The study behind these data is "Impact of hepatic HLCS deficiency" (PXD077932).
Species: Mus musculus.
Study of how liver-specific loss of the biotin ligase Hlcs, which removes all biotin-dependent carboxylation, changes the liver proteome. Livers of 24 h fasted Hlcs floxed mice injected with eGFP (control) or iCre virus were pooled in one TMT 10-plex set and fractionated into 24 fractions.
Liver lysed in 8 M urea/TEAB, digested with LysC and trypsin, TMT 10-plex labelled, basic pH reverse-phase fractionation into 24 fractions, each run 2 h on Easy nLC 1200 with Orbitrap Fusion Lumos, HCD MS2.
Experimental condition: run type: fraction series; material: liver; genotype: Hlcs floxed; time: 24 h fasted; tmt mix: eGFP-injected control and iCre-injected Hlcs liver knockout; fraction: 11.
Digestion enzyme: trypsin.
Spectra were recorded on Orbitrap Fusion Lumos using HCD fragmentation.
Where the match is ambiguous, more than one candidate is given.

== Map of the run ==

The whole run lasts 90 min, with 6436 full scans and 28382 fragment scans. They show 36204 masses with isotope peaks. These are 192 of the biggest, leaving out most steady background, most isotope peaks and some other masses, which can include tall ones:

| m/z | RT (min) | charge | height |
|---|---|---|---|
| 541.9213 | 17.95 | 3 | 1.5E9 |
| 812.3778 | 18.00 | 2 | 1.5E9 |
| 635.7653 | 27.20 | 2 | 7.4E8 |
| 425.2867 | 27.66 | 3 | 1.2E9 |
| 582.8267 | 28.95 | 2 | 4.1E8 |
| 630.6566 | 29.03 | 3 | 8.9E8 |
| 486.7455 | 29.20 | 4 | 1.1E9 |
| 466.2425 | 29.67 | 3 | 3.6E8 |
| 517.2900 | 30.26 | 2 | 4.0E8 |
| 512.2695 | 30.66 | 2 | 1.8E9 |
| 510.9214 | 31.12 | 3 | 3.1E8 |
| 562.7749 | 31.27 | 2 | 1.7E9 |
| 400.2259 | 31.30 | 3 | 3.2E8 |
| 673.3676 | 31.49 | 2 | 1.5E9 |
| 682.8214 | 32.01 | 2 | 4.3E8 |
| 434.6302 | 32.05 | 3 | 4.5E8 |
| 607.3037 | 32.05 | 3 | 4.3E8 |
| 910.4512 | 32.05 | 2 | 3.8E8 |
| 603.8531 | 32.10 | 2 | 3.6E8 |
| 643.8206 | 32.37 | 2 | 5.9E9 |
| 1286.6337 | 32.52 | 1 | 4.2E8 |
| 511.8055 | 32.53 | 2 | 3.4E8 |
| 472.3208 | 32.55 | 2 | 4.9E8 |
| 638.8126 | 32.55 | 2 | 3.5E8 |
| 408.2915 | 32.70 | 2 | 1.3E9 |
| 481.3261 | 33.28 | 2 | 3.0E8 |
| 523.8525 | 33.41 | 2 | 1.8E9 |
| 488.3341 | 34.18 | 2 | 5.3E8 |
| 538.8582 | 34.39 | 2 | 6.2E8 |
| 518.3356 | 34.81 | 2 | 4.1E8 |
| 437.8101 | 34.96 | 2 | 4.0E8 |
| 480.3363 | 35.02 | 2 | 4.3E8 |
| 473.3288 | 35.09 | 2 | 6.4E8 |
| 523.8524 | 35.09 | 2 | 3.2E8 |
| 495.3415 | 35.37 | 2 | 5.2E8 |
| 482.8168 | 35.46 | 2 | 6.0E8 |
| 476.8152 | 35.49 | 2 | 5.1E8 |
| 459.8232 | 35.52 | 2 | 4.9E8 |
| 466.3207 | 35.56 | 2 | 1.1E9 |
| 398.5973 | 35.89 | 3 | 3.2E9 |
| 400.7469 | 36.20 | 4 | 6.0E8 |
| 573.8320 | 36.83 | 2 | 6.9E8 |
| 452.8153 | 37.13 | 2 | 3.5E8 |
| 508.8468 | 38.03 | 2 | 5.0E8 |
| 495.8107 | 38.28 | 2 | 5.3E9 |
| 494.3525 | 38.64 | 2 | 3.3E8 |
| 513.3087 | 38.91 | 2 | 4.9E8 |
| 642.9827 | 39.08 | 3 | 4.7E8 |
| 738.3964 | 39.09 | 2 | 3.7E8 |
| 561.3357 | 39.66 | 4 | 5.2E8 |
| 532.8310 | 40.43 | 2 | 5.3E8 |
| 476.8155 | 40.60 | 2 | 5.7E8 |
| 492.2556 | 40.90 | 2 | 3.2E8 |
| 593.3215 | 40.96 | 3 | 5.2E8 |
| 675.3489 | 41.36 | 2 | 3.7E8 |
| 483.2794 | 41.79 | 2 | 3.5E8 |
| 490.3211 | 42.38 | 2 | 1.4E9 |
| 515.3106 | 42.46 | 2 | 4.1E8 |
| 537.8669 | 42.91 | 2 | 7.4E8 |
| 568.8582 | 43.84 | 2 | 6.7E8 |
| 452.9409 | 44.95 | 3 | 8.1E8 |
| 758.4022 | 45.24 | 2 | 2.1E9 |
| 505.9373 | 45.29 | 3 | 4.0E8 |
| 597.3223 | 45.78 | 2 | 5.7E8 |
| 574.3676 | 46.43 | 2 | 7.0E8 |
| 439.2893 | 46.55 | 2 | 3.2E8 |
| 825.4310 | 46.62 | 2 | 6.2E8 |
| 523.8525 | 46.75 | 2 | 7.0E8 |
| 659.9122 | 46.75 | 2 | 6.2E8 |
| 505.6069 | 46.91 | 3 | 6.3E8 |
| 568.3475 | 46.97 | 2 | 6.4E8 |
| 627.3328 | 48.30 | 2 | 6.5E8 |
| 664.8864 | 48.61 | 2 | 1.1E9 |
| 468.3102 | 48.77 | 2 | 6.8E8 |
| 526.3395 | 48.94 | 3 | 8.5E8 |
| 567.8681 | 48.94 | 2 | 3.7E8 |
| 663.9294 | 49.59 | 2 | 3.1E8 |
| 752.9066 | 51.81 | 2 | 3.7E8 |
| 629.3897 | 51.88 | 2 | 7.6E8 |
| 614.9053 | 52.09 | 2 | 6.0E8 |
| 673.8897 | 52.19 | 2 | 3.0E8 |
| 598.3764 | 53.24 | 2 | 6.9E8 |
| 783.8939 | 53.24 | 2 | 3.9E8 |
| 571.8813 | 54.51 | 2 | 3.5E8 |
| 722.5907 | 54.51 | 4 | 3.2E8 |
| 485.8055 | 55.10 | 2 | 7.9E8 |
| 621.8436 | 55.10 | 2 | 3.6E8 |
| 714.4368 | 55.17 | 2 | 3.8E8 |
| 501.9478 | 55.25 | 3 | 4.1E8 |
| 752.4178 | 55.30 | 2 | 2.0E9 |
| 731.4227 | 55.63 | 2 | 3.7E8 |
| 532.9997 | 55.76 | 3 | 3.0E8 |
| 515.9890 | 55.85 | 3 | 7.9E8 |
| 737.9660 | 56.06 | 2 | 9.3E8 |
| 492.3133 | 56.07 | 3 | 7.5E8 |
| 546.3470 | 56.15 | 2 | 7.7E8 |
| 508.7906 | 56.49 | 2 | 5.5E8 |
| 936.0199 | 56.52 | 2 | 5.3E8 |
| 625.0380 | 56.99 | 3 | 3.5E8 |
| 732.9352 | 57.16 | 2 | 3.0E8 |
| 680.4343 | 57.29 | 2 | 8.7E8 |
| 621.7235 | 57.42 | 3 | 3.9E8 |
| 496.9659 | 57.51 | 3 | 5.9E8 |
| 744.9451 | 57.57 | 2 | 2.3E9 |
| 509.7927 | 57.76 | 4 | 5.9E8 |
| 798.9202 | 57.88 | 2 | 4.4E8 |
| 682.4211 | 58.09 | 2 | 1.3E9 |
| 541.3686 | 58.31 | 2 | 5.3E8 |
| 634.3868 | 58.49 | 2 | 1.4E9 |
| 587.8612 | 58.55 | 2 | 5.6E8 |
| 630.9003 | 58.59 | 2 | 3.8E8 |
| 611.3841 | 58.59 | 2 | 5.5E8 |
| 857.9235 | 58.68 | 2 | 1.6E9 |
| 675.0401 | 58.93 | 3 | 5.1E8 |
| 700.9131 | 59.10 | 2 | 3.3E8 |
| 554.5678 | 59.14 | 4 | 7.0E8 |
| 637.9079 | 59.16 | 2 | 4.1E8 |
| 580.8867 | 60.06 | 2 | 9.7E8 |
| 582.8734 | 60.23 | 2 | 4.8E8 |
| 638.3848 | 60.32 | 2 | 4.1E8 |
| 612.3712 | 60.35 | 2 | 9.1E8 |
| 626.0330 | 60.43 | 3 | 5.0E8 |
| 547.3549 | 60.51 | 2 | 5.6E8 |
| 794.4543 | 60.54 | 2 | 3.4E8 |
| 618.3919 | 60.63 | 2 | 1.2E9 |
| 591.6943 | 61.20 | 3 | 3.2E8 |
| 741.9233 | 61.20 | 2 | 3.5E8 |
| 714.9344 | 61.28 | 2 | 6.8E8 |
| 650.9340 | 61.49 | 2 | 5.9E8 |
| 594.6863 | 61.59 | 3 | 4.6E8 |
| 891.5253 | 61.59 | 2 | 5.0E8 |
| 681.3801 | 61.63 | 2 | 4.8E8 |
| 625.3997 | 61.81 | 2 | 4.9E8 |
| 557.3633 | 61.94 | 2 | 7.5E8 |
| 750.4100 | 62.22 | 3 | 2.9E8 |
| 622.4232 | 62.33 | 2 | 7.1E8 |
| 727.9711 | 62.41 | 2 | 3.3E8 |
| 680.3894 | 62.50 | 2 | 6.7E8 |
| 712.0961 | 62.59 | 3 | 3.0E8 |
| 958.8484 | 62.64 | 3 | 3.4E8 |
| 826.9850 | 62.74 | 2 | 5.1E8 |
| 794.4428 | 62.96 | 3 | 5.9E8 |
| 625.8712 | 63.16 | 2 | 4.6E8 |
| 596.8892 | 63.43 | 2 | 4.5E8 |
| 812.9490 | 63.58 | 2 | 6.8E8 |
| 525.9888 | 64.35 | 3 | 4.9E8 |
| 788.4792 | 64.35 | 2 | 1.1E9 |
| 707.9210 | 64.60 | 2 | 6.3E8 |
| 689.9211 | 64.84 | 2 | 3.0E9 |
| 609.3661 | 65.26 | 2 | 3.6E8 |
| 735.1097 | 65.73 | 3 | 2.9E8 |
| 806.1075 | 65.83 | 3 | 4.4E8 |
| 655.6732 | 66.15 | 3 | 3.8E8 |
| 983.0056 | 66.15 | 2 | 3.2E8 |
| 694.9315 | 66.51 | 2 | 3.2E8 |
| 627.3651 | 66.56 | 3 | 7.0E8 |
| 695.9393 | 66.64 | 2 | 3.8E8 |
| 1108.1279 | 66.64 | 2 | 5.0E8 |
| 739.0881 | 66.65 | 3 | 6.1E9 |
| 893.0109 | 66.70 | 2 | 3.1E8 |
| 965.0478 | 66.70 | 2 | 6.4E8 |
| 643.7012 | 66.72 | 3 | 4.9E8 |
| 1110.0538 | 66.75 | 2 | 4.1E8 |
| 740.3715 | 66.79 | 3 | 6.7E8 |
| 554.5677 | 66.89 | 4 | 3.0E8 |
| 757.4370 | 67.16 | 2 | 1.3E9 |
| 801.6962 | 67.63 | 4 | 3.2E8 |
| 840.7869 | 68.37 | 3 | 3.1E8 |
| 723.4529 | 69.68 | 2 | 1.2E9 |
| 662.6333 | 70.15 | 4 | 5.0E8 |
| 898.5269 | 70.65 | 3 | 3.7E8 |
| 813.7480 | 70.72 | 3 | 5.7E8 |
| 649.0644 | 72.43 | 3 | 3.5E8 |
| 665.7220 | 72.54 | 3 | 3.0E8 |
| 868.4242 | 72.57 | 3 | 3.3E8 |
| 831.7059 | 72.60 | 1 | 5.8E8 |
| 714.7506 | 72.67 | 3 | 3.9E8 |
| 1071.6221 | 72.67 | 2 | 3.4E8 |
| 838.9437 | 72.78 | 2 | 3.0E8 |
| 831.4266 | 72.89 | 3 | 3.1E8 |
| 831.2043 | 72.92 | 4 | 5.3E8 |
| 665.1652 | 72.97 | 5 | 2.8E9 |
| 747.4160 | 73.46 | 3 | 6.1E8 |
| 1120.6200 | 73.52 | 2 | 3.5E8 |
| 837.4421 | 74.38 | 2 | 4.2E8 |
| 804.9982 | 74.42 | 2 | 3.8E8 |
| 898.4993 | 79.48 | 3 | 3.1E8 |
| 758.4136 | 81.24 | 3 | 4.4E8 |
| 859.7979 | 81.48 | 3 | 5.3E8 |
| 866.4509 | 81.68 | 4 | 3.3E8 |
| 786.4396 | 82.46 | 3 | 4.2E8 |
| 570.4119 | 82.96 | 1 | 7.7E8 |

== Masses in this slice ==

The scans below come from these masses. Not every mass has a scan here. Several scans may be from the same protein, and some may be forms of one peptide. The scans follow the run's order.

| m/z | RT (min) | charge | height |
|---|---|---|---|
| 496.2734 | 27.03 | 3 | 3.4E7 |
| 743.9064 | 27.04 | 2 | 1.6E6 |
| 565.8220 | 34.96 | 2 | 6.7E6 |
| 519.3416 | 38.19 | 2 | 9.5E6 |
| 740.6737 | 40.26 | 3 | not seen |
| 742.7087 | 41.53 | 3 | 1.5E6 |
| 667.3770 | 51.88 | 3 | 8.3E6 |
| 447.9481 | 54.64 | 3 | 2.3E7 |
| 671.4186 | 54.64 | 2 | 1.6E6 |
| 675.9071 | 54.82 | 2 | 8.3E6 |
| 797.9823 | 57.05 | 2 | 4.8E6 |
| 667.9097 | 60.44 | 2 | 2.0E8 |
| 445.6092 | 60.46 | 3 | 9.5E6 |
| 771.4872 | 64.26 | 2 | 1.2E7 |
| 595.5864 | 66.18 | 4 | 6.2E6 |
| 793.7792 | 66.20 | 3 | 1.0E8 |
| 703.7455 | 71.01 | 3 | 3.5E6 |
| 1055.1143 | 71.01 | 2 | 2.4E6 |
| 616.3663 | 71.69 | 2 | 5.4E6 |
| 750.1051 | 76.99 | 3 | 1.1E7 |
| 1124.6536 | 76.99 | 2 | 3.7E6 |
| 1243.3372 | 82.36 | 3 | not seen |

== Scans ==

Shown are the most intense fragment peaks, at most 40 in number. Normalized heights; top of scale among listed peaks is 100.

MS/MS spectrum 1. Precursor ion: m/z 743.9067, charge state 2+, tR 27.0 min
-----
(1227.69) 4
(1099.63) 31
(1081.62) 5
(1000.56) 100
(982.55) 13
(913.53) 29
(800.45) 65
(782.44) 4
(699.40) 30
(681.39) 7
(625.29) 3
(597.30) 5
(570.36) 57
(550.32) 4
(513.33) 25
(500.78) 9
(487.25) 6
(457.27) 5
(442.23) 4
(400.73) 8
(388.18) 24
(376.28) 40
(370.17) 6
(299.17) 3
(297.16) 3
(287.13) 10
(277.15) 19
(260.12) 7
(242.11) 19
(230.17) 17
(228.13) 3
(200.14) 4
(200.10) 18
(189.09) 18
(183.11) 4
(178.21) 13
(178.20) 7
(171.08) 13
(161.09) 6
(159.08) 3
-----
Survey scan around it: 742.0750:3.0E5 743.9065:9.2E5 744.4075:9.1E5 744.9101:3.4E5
Peptide: TSAQVSLTEGHK(tmt)
How sure: confident
Close rivals: none found
From: von Willebrand factor A domain-containing protein 5A (Vwa5a, Q99KC8)
Explained peaks: SA internal (159.08), a2 (161.09), b2-H2O (171.08), b2 (189.09), AQ internal (200.10), QV-CO internal (200.14), QV internal (228.13), intact tag (230.17), b3-H2O (242.11), b3 (260.12), SAQ internal (287.13), AQV internal (299.17), b4-H2O (370.17), y1 (376.28), b4 (388.18), y6(2+) (457.27), b5 (487.25), y7(2+) (500.78), y2 (513.33), y8(2+) (550.32), y3 (570.36), y4-H2O (681.39), y4 (699.40), y5-H2O (782.44), y5 (800.45), y6 (913.53), y7-H2O (982.55), y7 (1000.56), y8-H2O (1081.62), y8 (1099.63), y9 (1227.69)

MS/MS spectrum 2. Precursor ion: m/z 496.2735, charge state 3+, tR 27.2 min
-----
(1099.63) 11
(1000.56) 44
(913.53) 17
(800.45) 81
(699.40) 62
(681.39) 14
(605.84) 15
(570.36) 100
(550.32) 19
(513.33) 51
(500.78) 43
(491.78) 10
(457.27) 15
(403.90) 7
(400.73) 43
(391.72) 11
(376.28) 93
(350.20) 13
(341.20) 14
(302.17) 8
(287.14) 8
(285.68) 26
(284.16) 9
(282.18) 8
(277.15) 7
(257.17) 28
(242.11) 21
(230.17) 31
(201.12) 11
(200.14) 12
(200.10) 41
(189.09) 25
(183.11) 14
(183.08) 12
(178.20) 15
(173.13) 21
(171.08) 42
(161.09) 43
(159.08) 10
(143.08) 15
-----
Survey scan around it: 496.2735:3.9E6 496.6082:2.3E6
Same neutral mass as scan 1, in a different charge state and at about the same time. The peaks in common include that scan's y4, y5, y6, y6(2+), y7, y7(2+), y8 and y8(2+).
Peptide: TSAQVSLTEGHK(tmt)
How sure: confident
Close rivals: none found
From: von Willebrand factor A domain-containing protein 5A (Vwa5a, Q99KC8)
Explained peaks: SA internal (159.08), a2 (161.09), b2-H2O (171.08), SL-CO internal (173.13), SL-H2O internal (183.11), b2 (189.09), AQ internal (200.10), SL internal (201.12), intact tag (230.17), b3-H2O (242.11), y2(2+) (257.17), SLT-H2O internal (284.16), y3(2+) (285.68), SAQ internal (287.14), SLT internal (302.17), y4-H2O(2+) (341.20), y4(2+) (350.20), y1 (376.28), y5-H2O(2+) (391.72), y5(2+) (400.73), y6(2+) (457.27), y7-H2O(2+) (491.78), y7(2+) (500.78), y2 (513.33), y8(2+) (550.32), y3 (570.36), y9-NH3(2+) (605.84), y4-H2O (681.39), y4 (699.40), y5 (800.45), y6 (913.53), y7 (1000.56), y8 (1099.63)

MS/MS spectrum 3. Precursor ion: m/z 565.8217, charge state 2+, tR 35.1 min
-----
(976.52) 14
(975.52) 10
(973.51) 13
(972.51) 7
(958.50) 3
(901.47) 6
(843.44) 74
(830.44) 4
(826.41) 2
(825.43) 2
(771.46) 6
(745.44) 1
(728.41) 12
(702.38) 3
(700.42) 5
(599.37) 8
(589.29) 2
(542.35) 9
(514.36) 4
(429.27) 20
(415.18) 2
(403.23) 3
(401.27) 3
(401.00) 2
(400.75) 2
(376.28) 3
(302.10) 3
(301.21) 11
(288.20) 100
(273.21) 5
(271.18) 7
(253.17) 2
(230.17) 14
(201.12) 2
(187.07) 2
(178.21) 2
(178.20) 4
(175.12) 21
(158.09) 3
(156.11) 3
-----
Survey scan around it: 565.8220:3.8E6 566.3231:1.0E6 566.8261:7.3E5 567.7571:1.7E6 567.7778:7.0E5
Peptide: (tmt)-AQLGEDIR
How sure: confident
Close rivals: none found
From: TFG protein (Tfg, Q9Z1A1)
Explained peaks: y1-NH3 (158.09), y1 (175.12), GE internal (187.07), intact tag (230.17), y2-NH3 (271.18), a1 (273.21), y2 (288.20), b1 (301.21), GED internal (302.10), a2 (401.27), y3 (403.23), LGED internal (415.18), b2 (429.27), a3 (514.36), b3 (542.35), y5 (589.29), b4 (599.37), a5 (700.42), y6 (702.38), b5 (728.41), b6-H2O (825.43), b6-NH3 (826.41), y7 (830.44), b6 (843.44)

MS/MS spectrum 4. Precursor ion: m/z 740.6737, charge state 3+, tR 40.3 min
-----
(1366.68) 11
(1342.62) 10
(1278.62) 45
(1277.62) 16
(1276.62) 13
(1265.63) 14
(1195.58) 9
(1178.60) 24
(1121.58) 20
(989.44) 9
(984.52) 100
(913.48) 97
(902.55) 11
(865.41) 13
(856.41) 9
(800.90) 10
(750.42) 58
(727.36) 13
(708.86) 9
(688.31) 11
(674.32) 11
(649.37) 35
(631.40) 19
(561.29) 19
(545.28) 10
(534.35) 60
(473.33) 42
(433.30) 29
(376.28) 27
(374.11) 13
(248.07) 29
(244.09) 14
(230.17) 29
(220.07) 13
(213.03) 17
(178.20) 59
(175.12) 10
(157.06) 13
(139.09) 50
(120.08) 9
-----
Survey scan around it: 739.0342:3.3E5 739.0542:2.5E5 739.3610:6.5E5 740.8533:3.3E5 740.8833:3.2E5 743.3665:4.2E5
Peptide: SC(cam)SGVEFSTSGHAYTDTGK(tmt)
How sure: confident
Close rivals: none found
From: Non-selective voltage-gated ion channel VDAC3 (Vdac3, Q60931)
Explained peaks: immonium F (120.08), a2 (220.07), intact tag (230.17), b2 (248.07), b4-H2O (374.11), y1 (376.28), y2 (433.30), y3 (534.35), y8(2+) (561.29), y4 (649.37), y12(2+) (727.36), y5 (750.42), y13(2+) (800.90), y14-H2O(2+) (856.41), y14(2+) (865.41), y6 (913.48), y7 (984.52), y8 (1121.58), y9 (1178.60), y10 (1265.63), y11 (1366.68)

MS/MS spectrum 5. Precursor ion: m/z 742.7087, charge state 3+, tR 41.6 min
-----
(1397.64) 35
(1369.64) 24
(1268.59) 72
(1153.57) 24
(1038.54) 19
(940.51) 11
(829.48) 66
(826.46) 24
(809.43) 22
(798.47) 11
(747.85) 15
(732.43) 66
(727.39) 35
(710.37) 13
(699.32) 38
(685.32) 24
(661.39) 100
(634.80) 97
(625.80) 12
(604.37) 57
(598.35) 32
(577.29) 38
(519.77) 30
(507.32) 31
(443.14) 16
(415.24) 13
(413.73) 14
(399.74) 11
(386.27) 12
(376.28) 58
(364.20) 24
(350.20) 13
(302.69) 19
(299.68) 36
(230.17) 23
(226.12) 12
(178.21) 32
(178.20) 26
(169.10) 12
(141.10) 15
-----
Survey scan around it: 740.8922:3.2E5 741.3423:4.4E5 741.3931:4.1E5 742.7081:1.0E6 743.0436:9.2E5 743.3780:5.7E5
Peptide: (tmt)-RPDEVPDDDEPAGPMK(tmt)
How sure: confident
Close rivals: none found
From: Neuroplastin (Nptn, P97300)
Explained peaks: PA-CO internal (141.10), PA internal (169.10), PAG internal (226.12), intact tag (230.17), b3(2+) (299.68), y3(2+) (302.69), b4(2+) (364.20), y1 (376.28), b1 (386.27), b5(2+) (413.73), y6(2+) (415.24), PDDD internal (443.14), y2 (507.32), b7(2+) (519.77), b8(2+) (577.29), b3 (598.35), y3 (604.37), b9-H2O(2+) (625.80), b9(2+) (634.80), y4 (661.39), b10(2+) (699.32), b4-NH3 (710.37), b4 (727.39), y5 (732.43), b11(2+) (747.85), a5 (798.47), b5-NH3 (809.43), b5 (826.46), y6 (829.48), y7-H2O (940.51), b7 (1038.54), b8 (1153.57), b9 (1268.59), a10 (1369.64), b10 (1397.64)

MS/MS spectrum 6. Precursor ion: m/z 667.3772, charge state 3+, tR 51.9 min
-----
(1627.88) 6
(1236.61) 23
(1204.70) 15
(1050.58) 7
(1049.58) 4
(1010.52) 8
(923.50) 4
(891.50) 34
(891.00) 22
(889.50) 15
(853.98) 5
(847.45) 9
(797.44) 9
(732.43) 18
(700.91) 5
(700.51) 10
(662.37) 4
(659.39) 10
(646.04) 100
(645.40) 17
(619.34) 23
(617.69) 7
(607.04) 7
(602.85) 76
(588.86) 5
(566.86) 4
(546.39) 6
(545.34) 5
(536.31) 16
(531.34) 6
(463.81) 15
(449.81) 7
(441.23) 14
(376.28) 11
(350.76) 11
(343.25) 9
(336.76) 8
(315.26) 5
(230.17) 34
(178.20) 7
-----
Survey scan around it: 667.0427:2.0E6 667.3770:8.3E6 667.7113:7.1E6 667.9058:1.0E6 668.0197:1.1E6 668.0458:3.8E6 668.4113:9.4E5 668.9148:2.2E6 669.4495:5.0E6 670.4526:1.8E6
Peptide: (tmt)-LK(tmt)PEYDIM(ox)C(cam)K(tmt)
How sure: confident
Close rivals: none found
From: Obg-like ATPase 1 (Ola1, Q9CZ30)
Explained peaks: intact tag (230.17), a1 (315.26), b1 (343.25), b2(2+) (350.76), y1 (376.28), b4(2+) (463.81), y2 (536.31), b5(2+) (545.34), b6(2+) (602.85), y3-CH4SO (619.34), parent-CH4SO(3+) (646.04), b7(2+) (659.39), b2 (700.51), y4-CH4SO (732.43), y5-CH4SO (847.45), y6-CH4SO (1010.52), b6 (1204.70), y8-CH4SO (1236.61)

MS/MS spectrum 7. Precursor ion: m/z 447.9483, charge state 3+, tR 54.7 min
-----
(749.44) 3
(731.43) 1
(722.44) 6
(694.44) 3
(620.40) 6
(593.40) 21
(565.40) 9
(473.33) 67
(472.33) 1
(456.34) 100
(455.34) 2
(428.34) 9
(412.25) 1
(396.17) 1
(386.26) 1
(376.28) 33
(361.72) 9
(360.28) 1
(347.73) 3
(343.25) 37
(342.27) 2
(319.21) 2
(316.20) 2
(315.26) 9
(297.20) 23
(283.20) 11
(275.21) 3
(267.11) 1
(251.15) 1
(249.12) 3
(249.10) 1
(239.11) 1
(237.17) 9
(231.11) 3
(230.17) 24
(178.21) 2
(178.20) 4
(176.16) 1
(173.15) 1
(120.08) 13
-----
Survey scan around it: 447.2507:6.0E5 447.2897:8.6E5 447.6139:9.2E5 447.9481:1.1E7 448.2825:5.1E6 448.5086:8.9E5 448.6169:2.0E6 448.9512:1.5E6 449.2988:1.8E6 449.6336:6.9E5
Peptide: (tmt)-LLHEFPK(tmt)
How sure: confident
Close rivals: none found
From: Phospholipid-transporting ATPase 11C (Atp11c, Q9QZW0)
Explained peaks: immonium F (120.08), intact tag (230.17), y2(2+) (237.17), HE-CO internal (239.11), HE-H2O internal (249.10), LH internal (251.15), HE internal (267.11), b3(2+) (297.20), a1 (315.26), b1 (343.25), b4(2+) (361.72), y1 (376.28), a2 (428.34), b2 (456.34), y2 (473.33), a3 (565.40), b3 (593.40), y3 (620.40), a4 (694.44), b4 (722.44), y4-H2O (731.43), y4 (749.44)

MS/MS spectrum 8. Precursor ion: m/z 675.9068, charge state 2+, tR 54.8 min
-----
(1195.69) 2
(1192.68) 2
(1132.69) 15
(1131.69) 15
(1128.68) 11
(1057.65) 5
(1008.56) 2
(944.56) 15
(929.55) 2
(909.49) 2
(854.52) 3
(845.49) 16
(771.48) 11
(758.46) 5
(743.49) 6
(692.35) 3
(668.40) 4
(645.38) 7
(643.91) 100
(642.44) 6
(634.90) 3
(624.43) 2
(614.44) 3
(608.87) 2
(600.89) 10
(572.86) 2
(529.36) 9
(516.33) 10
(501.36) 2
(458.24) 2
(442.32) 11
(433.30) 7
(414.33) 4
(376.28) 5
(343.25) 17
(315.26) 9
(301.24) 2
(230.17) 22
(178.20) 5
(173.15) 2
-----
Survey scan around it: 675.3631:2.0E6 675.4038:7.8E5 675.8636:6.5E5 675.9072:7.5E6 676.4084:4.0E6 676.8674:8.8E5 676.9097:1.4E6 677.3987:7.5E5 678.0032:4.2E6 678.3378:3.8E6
Peptide: (tmt)-LVSLEM(ox)GK(tmt)
How sure: confident
Close rivals: none found
From: Alpha-aminoadipic semialdehyde dehydrogenase (Aldh7a1, Q9DBF1)
Explained peaks: intact tag (230.17), a1 (315.26), b1 (343.25), y1 (376.28), a2 (414.33), y2 (433.30), b2 (442.32), a3 (501.36), y3-CH4SO (516.33), b3 (529.36), a4 (614.44), b4-H2O (624.43), b4 (642.44), parent-CH4SO(2+) (643.91), y4-CH4SO (645.38), y4-NH3 (692.35), a5 (743.49), y5-CH4SO (758.46), b5 (771.48), y6-CH4SO (845.49), b6-CH4SO (854.52), y6 (909.49), y7-CH4SO (944.56), y7 (1008.56)

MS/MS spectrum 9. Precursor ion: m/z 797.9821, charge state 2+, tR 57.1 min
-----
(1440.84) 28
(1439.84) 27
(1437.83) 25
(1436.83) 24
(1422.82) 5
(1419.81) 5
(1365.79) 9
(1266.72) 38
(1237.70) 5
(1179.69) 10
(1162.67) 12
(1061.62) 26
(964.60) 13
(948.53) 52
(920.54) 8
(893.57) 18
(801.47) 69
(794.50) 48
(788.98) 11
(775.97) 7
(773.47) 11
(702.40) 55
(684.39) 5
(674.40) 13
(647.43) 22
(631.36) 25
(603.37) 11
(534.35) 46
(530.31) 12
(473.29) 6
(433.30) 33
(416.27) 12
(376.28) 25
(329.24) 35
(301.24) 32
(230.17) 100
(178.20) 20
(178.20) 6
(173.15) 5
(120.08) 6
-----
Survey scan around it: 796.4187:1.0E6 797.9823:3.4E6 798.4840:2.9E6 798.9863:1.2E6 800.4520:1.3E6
Peptide: (tmt)-VSGGTAVFITGK(tmt)
How sure: confident
Close rivals: none found
From: von Willebrand factor A domain-containing protein 5A (Vwa5a, Q99KC8)
Explained peaks: immonium F (120.08), intact tag (230.17), a1 (301.24), b1 (329.24), y1 (376.28), b2 (416.27), y2 (433.30), b3 (473.29), b4 (530.31), y3 (534.35), a5 (603.37), b5 (631.36), y4 (647.43), a6 (674.40), b6-H2O (684.39), b6 (702.40), a7 (773.47), parent-H2O(2+) (788.98), y5 (794.50), b7 (801.47), y6 (893.57), a8 (920.54), b8 (948.53), y7 (964.60), b9 (1061.62), b10 (1162.67), y10 (1179.69), y11 (1266.72)

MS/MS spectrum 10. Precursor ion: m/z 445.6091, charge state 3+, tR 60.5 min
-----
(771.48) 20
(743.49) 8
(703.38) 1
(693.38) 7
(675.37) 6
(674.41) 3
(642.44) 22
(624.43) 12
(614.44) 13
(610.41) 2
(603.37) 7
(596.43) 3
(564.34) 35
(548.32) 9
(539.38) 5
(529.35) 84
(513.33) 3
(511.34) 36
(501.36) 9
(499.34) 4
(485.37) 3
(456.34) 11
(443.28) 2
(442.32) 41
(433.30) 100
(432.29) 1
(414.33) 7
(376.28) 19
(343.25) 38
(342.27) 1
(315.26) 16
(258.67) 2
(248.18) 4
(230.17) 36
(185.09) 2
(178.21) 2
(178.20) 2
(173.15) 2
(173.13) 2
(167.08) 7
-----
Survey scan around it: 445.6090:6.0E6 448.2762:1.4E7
Relative to scan 8, this peptide measures about 15.99 Da lighter. The peaks in common include that scan's b1, b2, b3, b4, b5, y1 and y2.
Peptide: (tmt)-LVSLEMGK(tmt)
How sure: confident
Close rivals: none found
From: Alpha-aminoadipic semialdehyde dehydrogenase (Aldh7a1, Q9DBF1)
Explained peaks: intact tag (230.17), a1 (315.26), b1 (343.25), y1 (376.28), a2 (414.33), y2 (433.30), b2 (442.32), a3 (501.36), b3-H2O (511.34), b3 (529.35), y3 (564.34), a4 (614.44), b4-H2O (624.43), b4 (642.44), y4-H2O (675.37), y4 (693.38), a5 (743.49), b5 (771.48)

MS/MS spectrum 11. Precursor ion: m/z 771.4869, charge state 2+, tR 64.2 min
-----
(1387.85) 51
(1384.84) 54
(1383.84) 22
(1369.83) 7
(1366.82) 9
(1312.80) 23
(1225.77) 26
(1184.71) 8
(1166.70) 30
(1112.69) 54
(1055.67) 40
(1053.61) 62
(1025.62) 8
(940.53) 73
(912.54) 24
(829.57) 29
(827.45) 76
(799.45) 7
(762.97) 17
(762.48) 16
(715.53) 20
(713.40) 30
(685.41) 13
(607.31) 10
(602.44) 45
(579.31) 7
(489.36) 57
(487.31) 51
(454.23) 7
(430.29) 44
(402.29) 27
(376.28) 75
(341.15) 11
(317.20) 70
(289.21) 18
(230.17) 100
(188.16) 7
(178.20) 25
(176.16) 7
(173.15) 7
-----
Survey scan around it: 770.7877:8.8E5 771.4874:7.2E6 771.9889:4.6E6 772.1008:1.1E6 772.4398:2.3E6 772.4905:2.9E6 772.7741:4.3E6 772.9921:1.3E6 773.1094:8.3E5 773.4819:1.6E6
Peptide: (tmt)-SLGPENLLLK(tmt)
How sure: confident
Close rivals: none found
From: Phospholipid-transporting ATPase 11C (Atp11c, Q9QZW0)
Explained peaks: intact tag (230.17), a1 (289.21), b1 (317.20), PEN internal (341.15), y1 (376.28), a2 (402.29), b2 (430.29), PENL internal (454.23), b3 (487.31), y2 (489.36), y3 (602.44), a5 (685.41), b5 (713.40), y4 (715.53), parent-H2O(2+) (762.48), parent-NH3(2+) (762.97), a6 (799.45), b6 (827.45), y5 (829.57), a7 (912.54), b7 (940.53), a8 (1025.62), b8 (1053.61), y7 (1055.67), y8 (1112.69), b9 (1166.70), y9 (1225.77)

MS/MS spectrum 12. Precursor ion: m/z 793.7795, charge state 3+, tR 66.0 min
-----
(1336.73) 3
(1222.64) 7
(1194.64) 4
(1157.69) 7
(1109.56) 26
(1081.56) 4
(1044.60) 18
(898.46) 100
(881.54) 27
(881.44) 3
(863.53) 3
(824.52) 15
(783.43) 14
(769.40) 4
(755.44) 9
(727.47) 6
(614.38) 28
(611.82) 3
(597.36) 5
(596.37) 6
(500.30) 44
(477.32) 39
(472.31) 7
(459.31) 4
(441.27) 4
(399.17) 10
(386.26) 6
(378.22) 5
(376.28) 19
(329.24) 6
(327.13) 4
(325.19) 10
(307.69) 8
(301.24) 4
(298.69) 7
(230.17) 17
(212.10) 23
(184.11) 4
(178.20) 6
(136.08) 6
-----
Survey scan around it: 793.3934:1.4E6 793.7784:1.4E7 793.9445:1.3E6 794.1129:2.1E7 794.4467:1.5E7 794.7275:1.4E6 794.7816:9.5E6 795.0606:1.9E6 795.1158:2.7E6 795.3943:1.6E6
Peptide: (tmt)-VGNPWDPNILYGPLHTK(tmt)
How sure: confident
Close rivals: none found
From: Alpha-aminoadipic semialdehyde dehydrogenase (Aldh7a1, Q9DBF1)
Explained peaks: immonium Y (136.08), NP-CO internal (184.11), NP internal (212.10), intact tag (230.17), y3-H2O(2+) (298.69), a1 (301.24), y3(2+) (307.69), PNI internal (325.19), DPN internal (327.13), b1 (329.24), y1 (376.28), b2 (386.26), PWD internal (399.17), y6(2+) (441.27), y2-H2O (459.31), a3 (472.31), y2 (477.32), b3 (500.30), y3-H2O (596.37), b4 (597.36), y3 (614.38), y4 (727.47), a5 (755.44), b5 (783.43), y5 (824.52), y6-H2O (863.53), b6-NH3 (881.44), y6 (881.54), b6 (898.46), y7 (1044.60), a8 (1081.56), b8 (1109.56), y8 (1157.69), a9 (1194.64), b9 (1222.64)

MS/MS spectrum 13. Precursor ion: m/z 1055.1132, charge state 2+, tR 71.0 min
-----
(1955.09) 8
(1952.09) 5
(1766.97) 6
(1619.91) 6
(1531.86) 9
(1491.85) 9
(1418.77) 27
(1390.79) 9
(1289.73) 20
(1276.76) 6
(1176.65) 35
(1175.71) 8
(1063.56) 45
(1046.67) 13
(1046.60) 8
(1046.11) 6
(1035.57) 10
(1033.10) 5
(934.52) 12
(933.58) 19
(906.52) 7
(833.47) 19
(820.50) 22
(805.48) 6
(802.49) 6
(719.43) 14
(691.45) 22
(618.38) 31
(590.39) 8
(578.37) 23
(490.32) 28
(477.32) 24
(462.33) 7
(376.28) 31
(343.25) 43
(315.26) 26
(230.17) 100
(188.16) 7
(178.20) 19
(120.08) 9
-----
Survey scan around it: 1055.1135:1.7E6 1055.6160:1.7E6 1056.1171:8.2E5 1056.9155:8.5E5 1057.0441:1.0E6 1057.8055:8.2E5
Peptide: (tmt)-LFQTNTELLELTTK(tmt)
How sure: confident
Close rivals: none found
From: Phospholipid-transporting ATPase 11C (Atp11c, Q9QZW0)
Explained peaks: immonium F (120.08), intact tag (230.17), a1 (315.26), b1 (343.25), y1 (376.28), a2 (462.33), y2 (477.32), b2 (490.32), y3 (578.37), a3 (590.39), b3 (618.38), y4 (691.45), b4 (719.43), y5-H2O (802.49), a5 (805.48), y5 (820.50), b5 (833.47), a6 (906.52), y6 (933.58), b6 (934.52), a7 (1035.57), parent-H2O(2+) (1046.11), parent-NH3(2+) (1046.60), y7 (1046.67), b7 (1063.56), y8 (1175.71), b8 (1176.65), y9 (1276.76), b9 (1289.73), y10 (1390.79), b10 (1418.77), y11 (1491.85), b11 (1531.86), y12 (1619.91), y13 (1766.97)

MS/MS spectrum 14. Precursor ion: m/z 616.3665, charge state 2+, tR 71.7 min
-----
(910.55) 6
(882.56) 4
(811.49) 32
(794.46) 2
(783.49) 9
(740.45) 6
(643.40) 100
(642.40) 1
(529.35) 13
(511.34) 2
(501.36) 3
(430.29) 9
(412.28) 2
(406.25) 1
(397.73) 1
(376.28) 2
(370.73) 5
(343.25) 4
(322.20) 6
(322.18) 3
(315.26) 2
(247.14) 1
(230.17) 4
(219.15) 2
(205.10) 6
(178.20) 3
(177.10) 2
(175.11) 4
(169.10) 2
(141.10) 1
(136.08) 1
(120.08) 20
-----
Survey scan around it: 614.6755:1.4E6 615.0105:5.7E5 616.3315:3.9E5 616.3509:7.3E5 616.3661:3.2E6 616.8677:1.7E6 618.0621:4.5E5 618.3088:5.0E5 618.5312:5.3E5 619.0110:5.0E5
Peptide: (tmt)-LSVNPAVFGV
How sure: confident
Close rivals: none found
From: von Willebrand factor A domain-containing protein 5A (Vwa5a, Q99KC8)
Explained peaks: immonium F (120.08), PA-CO internal (141.10), PA internal (169.10), y2 (175.11), FG-CO internal (177.10), FG internal (205.10), VF-CO internal (219.15), intact tag (230.17), VF internal (247.14), a1 (315.26), y3 (322.18), b1 (343.25), b2-H2O (412.28), b2 (430.29), a3 (501.36), b3-H2O (511.34), b3 (529.35), b4 (643.40), b5 (740.45), a6 (783.49), b6-NH3 (794.46), b6 (811.49), a7 (882.56), b7 (910.55)

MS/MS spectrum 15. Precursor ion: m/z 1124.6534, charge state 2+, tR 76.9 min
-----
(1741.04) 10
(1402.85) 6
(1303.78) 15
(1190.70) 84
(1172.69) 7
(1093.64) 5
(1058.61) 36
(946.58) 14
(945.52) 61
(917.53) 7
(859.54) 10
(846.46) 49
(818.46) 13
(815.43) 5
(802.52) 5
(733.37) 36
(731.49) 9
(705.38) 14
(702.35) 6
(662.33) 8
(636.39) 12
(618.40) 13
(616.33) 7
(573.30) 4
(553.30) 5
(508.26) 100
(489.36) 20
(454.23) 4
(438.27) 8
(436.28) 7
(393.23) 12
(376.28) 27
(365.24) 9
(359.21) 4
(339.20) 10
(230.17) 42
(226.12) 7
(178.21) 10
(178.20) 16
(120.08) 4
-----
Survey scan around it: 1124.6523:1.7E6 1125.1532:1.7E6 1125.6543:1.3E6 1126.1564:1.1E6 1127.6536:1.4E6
Peptide: (tmt)-YDPGALVIPFSGALELK(tmt)
How sure: confident
Close rivals: none found
From: Obg-like ATPase 1 (Ola1, Q9CZ30)
Explained peaks: immonium F (120.08), PGA internal (226.12), intact tag (230.17), PGAL internal (339.20), a1 (365.24), y1 (376.28), b1 (393.23), PGALV internal (438.27), y2 (489.36), b2 (508.26), PFSGAL internal (573.30), y3 (618.40), b4 (662.33), a5 (705.38), y4 (731.49), b5 (733.37), y5 (802.52), a6 (818.46), b6 (846.46), y6 (859.54), a7 (917.53), b7 (945.52), y7 (946.58), b8 (1058.61), y8 (1093.64), y9-H2O (1172.69), y9 (1190.70), y10 (1303.78), y11 (1402.85), y15 (1741.04)

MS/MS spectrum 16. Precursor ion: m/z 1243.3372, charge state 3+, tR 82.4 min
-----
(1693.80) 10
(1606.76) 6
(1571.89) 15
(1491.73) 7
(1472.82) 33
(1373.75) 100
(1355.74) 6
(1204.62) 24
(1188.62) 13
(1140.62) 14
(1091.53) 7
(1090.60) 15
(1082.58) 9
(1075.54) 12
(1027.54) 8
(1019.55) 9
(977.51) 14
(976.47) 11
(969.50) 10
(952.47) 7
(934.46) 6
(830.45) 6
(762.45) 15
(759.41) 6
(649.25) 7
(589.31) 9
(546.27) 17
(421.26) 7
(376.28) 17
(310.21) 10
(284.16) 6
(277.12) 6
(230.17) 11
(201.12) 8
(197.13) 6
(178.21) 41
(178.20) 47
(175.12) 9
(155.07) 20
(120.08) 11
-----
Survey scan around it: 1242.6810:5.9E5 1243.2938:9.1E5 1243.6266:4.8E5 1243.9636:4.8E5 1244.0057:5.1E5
Peptide: SLLELGGNNAIIAFEDADLSLVVPSVLFAAVGTAGQR
How sure: fairly confident
Close rivals: none found
From: Alpha-aminoadipic semialdehyde dehydrogenase (Aldh7a1, Q9DBF1)
Explained peaks: immonium F (120.08), y1 (175.12), VP internal (197.13), b2 (201.12), FE internal (277.12), VPS internal (284.16), y8 (759.41), y9 (830.45), b10-NH3 (952.47), b10 (969.50), y10 (977.51), b11 (1082.58), y11 (1090.60), y14-H2O (1355.74), y14 (1373.75), y15 (1472.82), y16 (1571.89)

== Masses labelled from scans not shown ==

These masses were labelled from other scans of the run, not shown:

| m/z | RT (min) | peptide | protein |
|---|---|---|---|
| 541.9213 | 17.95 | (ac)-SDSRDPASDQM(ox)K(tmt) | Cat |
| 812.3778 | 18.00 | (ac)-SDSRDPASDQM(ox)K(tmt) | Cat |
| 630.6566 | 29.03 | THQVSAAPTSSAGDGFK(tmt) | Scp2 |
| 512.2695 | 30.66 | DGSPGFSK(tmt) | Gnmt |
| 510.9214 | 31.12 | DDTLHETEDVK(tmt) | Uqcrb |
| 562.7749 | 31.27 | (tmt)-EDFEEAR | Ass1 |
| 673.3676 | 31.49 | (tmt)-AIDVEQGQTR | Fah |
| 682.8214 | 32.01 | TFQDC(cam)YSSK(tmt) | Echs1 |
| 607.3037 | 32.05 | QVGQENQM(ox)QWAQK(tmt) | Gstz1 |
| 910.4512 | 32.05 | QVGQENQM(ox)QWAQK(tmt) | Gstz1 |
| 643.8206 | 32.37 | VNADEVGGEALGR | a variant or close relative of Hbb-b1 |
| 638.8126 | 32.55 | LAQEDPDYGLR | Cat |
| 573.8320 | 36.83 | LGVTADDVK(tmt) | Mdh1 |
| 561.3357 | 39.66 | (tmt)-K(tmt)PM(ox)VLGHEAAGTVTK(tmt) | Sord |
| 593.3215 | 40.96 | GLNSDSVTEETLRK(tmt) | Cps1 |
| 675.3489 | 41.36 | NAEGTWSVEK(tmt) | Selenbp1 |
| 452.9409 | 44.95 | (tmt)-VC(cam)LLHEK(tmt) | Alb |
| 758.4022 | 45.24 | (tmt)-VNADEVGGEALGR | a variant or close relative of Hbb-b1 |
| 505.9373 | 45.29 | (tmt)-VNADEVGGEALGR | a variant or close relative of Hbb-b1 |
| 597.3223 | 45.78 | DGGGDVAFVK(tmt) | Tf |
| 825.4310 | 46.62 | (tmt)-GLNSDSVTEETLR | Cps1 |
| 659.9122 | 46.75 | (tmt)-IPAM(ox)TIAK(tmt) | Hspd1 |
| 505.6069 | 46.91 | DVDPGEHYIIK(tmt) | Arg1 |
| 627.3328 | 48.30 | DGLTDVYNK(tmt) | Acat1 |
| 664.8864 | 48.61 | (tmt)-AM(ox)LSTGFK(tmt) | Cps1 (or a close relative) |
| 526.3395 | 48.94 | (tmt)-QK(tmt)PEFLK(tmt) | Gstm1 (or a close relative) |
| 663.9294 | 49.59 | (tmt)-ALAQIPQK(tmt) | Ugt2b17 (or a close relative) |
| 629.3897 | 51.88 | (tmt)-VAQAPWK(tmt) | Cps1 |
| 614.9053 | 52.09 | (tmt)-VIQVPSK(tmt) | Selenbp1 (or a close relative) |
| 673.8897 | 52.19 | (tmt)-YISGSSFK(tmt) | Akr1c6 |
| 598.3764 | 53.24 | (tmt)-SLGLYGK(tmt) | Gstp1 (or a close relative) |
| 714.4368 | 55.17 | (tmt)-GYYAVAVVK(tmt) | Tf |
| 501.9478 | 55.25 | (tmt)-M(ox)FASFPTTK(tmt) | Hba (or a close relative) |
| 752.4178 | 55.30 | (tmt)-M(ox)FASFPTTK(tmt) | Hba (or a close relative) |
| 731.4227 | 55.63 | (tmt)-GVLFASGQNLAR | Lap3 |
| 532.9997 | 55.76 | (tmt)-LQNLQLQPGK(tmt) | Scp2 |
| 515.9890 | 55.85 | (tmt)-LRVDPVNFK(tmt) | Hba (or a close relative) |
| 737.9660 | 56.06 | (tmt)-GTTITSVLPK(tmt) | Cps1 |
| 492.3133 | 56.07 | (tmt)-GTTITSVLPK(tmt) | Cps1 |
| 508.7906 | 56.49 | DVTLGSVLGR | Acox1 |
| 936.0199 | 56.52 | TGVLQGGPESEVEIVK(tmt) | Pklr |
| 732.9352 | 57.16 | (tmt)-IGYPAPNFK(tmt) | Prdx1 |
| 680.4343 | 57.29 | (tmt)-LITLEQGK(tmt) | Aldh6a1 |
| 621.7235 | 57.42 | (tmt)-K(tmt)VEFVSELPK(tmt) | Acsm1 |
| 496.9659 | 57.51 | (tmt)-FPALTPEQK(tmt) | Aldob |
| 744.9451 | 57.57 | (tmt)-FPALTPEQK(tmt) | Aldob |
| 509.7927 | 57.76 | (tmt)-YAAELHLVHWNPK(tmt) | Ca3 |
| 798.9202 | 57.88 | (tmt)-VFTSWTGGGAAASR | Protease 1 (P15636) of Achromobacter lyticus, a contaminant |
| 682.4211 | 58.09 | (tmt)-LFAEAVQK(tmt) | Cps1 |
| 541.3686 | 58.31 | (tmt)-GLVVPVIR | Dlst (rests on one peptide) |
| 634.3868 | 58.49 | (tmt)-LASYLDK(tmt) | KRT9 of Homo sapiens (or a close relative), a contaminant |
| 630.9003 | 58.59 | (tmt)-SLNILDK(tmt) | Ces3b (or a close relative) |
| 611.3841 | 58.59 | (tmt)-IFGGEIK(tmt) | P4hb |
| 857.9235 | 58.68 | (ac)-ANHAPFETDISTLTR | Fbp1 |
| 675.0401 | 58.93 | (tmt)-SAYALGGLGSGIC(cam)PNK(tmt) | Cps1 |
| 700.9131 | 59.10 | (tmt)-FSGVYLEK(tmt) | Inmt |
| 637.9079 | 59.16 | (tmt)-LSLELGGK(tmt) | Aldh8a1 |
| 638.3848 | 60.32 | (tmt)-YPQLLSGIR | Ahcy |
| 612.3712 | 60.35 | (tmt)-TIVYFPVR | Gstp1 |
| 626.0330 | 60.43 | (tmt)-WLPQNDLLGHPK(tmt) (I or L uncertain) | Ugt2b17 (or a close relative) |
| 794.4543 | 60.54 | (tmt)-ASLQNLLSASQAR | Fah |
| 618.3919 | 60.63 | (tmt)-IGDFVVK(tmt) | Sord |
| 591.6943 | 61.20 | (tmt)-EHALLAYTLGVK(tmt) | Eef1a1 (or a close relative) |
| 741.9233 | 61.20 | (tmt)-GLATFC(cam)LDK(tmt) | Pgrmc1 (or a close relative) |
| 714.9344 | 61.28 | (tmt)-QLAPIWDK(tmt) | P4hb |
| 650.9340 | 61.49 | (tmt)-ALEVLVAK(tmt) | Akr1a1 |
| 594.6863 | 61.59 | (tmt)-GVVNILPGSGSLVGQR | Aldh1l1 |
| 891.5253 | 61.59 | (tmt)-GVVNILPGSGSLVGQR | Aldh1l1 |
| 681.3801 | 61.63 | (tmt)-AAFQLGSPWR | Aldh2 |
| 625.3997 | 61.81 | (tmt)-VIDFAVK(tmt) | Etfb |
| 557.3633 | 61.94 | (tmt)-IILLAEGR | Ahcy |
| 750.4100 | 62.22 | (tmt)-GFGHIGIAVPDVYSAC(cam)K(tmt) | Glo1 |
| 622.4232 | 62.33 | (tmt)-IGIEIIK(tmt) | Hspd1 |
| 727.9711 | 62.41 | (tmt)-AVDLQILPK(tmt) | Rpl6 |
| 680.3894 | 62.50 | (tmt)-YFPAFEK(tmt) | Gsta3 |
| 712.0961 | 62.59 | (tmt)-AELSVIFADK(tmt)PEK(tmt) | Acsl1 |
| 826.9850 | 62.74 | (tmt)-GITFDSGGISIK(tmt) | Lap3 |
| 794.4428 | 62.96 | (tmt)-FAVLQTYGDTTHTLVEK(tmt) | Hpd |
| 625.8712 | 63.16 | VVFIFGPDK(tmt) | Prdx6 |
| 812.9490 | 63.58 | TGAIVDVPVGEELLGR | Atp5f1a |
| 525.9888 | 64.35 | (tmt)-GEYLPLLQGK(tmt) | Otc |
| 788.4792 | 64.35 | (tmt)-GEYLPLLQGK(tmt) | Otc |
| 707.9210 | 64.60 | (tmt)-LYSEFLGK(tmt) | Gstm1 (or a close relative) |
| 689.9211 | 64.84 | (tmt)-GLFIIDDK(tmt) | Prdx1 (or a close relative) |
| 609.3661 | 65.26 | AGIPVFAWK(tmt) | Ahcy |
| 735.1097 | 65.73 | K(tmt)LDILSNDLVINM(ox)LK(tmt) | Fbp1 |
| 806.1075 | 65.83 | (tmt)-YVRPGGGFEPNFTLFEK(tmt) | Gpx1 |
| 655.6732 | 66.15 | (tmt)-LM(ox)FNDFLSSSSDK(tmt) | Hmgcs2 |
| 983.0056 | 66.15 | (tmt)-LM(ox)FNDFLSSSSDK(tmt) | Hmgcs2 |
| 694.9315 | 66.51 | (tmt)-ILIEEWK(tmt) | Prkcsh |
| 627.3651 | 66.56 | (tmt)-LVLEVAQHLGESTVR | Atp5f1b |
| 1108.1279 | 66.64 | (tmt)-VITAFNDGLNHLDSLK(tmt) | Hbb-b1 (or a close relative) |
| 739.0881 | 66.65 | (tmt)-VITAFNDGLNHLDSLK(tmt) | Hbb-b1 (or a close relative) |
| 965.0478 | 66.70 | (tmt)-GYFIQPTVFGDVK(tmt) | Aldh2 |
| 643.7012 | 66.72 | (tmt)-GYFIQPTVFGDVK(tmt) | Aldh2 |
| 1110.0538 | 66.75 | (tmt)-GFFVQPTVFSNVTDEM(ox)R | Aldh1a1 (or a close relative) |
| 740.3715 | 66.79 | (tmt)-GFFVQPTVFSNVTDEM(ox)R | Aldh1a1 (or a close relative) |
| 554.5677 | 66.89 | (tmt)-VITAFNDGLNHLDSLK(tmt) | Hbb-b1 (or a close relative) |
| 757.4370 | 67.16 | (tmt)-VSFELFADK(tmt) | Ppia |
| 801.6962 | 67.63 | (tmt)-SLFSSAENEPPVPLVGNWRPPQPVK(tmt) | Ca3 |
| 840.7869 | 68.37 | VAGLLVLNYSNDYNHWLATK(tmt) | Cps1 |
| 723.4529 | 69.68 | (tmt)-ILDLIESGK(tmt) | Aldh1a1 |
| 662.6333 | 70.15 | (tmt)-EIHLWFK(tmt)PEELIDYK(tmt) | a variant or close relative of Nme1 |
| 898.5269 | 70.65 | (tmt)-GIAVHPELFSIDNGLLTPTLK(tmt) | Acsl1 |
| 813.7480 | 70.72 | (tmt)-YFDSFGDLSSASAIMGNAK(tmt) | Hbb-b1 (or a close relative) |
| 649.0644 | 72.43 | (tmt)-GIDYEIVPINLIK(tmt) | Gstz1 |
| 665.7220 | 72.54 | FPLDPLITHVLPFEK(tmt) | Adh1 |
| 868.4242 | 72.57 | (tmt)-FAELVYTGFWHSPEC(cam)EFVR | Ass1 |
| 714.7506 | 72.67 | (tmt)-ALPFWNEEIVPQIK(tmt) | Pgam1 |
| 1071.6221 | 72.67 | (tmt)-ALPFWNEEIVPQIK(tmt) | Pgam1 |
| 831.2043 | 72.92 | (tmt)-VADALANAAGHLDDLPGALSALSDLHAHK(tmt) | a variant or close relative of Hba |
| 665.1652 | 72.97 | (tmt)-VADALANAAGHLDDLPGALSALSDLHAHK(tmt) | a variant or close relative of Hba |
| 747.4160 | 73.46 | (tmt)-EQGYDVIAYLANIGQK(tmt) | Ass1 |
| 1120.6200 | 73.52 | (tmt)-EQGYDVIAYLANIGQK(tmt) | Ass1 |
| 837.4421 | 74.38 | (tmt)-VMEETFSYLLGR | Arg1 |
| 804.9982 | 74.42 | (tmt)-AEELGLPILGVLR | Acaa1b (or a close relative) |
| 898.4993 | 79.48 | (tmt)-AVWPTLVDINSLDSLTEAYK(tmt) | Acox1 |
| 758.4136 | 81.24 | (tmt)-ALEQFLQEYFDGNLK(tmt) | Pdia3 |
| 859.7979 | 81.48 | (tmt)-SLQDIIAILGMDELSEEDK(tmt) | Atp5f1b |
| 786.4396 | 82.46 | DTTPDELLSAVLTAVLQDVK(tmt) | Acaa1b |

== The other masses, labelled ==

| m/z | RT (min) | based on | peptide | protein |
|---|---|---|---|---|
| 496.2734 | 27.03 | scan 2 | TSAQVSLTEGHK(tmt) | Vwa5a |
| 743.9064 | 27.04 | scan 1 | TSAQVSLTEGHK(tmt) | Vwa5a |
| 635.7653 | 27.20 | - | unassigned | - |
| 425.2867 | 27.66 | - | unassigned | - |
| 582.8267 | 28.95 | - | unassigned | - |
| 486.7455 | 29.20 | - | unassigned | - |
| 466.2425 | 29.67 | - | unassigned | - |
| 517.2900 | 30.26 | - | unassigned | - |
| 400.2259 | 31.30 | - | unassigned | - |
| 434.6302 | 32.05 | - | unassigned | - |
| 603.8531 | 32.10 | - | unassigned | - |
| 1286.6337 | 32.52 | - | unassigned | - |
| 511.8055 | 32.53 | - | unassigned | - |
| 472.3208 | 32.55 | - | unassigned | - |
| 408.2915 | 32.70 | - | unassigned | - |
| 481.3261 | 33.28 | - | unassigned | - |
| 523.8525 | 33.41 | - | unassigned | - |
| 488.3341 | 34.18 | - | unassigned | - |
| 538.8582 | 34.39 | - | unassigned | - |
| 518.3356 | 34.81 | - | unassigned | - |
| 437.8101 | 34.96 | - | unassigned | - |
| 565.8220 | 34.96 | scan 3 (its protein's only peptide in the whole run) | (tmt)-AQLGEDIR | Tfg (rests on one peptide) |
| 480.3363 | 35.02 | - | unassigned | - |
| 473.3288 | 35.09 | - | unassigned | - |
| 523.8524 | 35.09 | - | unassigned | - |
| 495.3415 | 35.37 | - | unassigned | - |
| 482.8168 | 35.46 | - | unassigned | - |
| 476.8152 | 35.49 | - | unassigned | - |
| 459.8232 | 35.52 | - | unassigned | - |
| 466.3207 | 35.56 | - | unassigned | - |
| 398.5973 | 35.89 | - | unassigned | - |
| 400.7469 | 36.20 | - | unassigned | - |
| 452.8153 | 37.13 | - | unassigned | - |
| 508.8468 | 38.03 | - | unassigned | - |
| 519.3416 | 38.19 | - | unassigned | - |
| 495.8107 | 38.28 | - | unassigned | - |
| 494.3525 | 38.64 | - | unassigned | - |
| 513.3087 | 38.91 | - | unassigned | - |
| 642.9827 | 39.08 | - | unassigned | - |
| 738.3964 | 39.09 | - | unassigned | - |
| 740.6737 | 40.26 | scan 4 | SC(cam)SGVEFSTSGHAYTDTGK(tmt) | Vdac3 |
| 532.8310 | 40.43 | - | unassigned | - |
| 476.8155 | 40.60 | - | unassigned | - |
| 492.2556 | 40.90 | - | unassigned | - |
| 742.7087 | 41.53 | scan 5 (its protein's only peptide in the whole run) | (tmt)-RPDEVPDDDEPAGPMK(tmt) | Nptn (rests on one peptide) |
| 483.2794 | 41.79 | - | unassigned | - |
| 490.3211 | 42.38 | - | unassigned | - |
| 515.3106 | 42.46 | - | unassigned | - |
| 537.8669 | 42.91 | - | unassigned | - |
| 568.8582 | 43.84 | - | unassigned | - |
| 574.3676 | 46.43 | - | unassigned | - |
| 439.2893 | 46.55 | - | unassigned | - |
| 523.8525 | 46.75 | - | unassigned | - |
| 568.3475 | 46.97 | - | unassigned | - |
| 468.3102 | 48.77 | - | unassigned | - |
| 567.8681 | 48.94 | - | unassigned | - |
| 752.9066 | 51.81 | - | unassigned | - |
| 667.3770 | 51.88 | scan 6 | (tmt)-LK(tmt)PEYDIM(ox)C(cam)K(tmt) | Ola1 |
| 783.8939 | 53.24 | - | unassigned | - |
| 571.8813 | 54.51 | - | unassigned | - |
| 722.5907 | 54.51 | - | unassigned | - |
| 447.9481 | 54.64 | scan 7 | (tmt)-LLHEFPK(tmt) | Atp11c |
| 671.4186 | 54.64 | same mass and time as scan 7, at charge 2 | (tmt)-LLHEFPK(tmt) | Atp11c |
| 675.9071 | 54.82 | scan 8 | (tmt)-LVSLEM(ox)GK(tmt) | Aldh7a1 |
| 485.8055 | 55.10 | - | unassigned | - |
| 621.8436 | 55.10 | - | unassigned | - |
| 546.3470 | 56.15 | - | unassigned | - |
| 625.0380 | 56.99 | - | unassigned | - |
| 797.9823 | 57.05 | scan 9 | (tmt)-VSGGTAVFITGK(tmt) | Vwa5a |
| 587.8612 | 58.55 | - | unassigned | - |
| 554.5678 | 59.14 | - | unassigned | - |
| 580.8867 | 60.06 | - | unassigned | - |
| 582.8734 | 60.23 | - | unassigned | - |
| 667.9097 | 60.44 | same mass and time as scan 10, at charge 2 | (tmt)-LVSLEMGK(tmt) | Aldh7a1 |
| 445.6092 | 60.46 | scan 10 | (tmt)-LVSLEMGK(tmt) | Aldh7a1 |
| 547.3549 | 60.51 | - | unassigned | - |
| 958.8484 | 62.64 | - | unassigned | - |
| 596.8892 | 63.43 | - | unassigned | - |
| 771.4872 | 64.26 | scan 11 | (tmt)-SLGPENLLLK(tmt) | Atp11c |
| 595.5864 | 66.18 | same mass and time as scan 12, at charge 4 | (tmt)-VGNPWDPNILYGPLHTK(tmt) | Aldh7a1 |
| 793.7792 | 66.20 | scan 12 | (tmt)-VGNPWDPNILYGPLHTK(tmt) | Aldh7a1 |
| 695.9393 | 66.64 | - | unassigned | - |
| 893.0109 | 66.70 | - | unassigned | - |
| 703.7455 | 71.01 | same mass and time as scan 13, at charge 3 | (tmt)-LFQTNTELLELTTK(tmt) | Atp11c |
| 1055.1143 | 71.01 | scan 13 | (tmt)-LFQTNTELLELTTK(tmt) | Atp11c |
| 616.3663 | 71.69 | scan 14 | (tmt)-LSVNPAVFGV | Vwa5a |
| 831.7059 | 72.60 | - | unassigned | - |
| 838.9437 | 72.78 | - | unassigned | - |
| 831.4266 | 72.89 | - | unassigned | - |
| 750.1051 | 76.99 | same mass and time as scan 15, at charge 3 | (tmt)-YDPGALVIPFSGALELK(tmt) | Ola1 |
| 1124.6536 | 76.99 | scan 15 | (tmt)-YDPGALVIPFSGALELK(tmt) | Ola1 |
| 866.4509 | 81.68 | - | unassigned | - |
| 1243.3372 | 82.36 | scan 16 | SLLELGGNNAIIAFEDADLSLVVPSVLFAAVGTAGQR | Aldh7a1 |
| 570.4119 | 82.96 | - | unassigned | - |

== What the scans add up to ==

- Scans 1, 2, 9 and 14: 3 peptides of von Willebrand factor A domain-containing protein 5A (Vwa5a, Q99KC8). These scans cover residues 212-223, 436-447 and 784-793 of its 793 residues.
- Scans 6 and 15: 2 peptides of Obg-like ATPase 1 (Ola1, Q9CZ30). These scans cover residues 179-188 and 254-270 of its 396 residues.
- Scans 7, 11 and 13: 3 peptides of Phospholipid-transporting ATPase 11C (Atp11c, Q9QZW0). These scans cover residues 238-247, 690-703 and 726-732 of its 1129 residues.
- Scans 8, 10, 12 and 16: 3 peptides of Alpha-aminoadipic semialdehyde dehydrogenase (Aldh7a1, Q9DBF1). These scans cover residues 131-138, 293-329 and 359-375 of its 539 residues.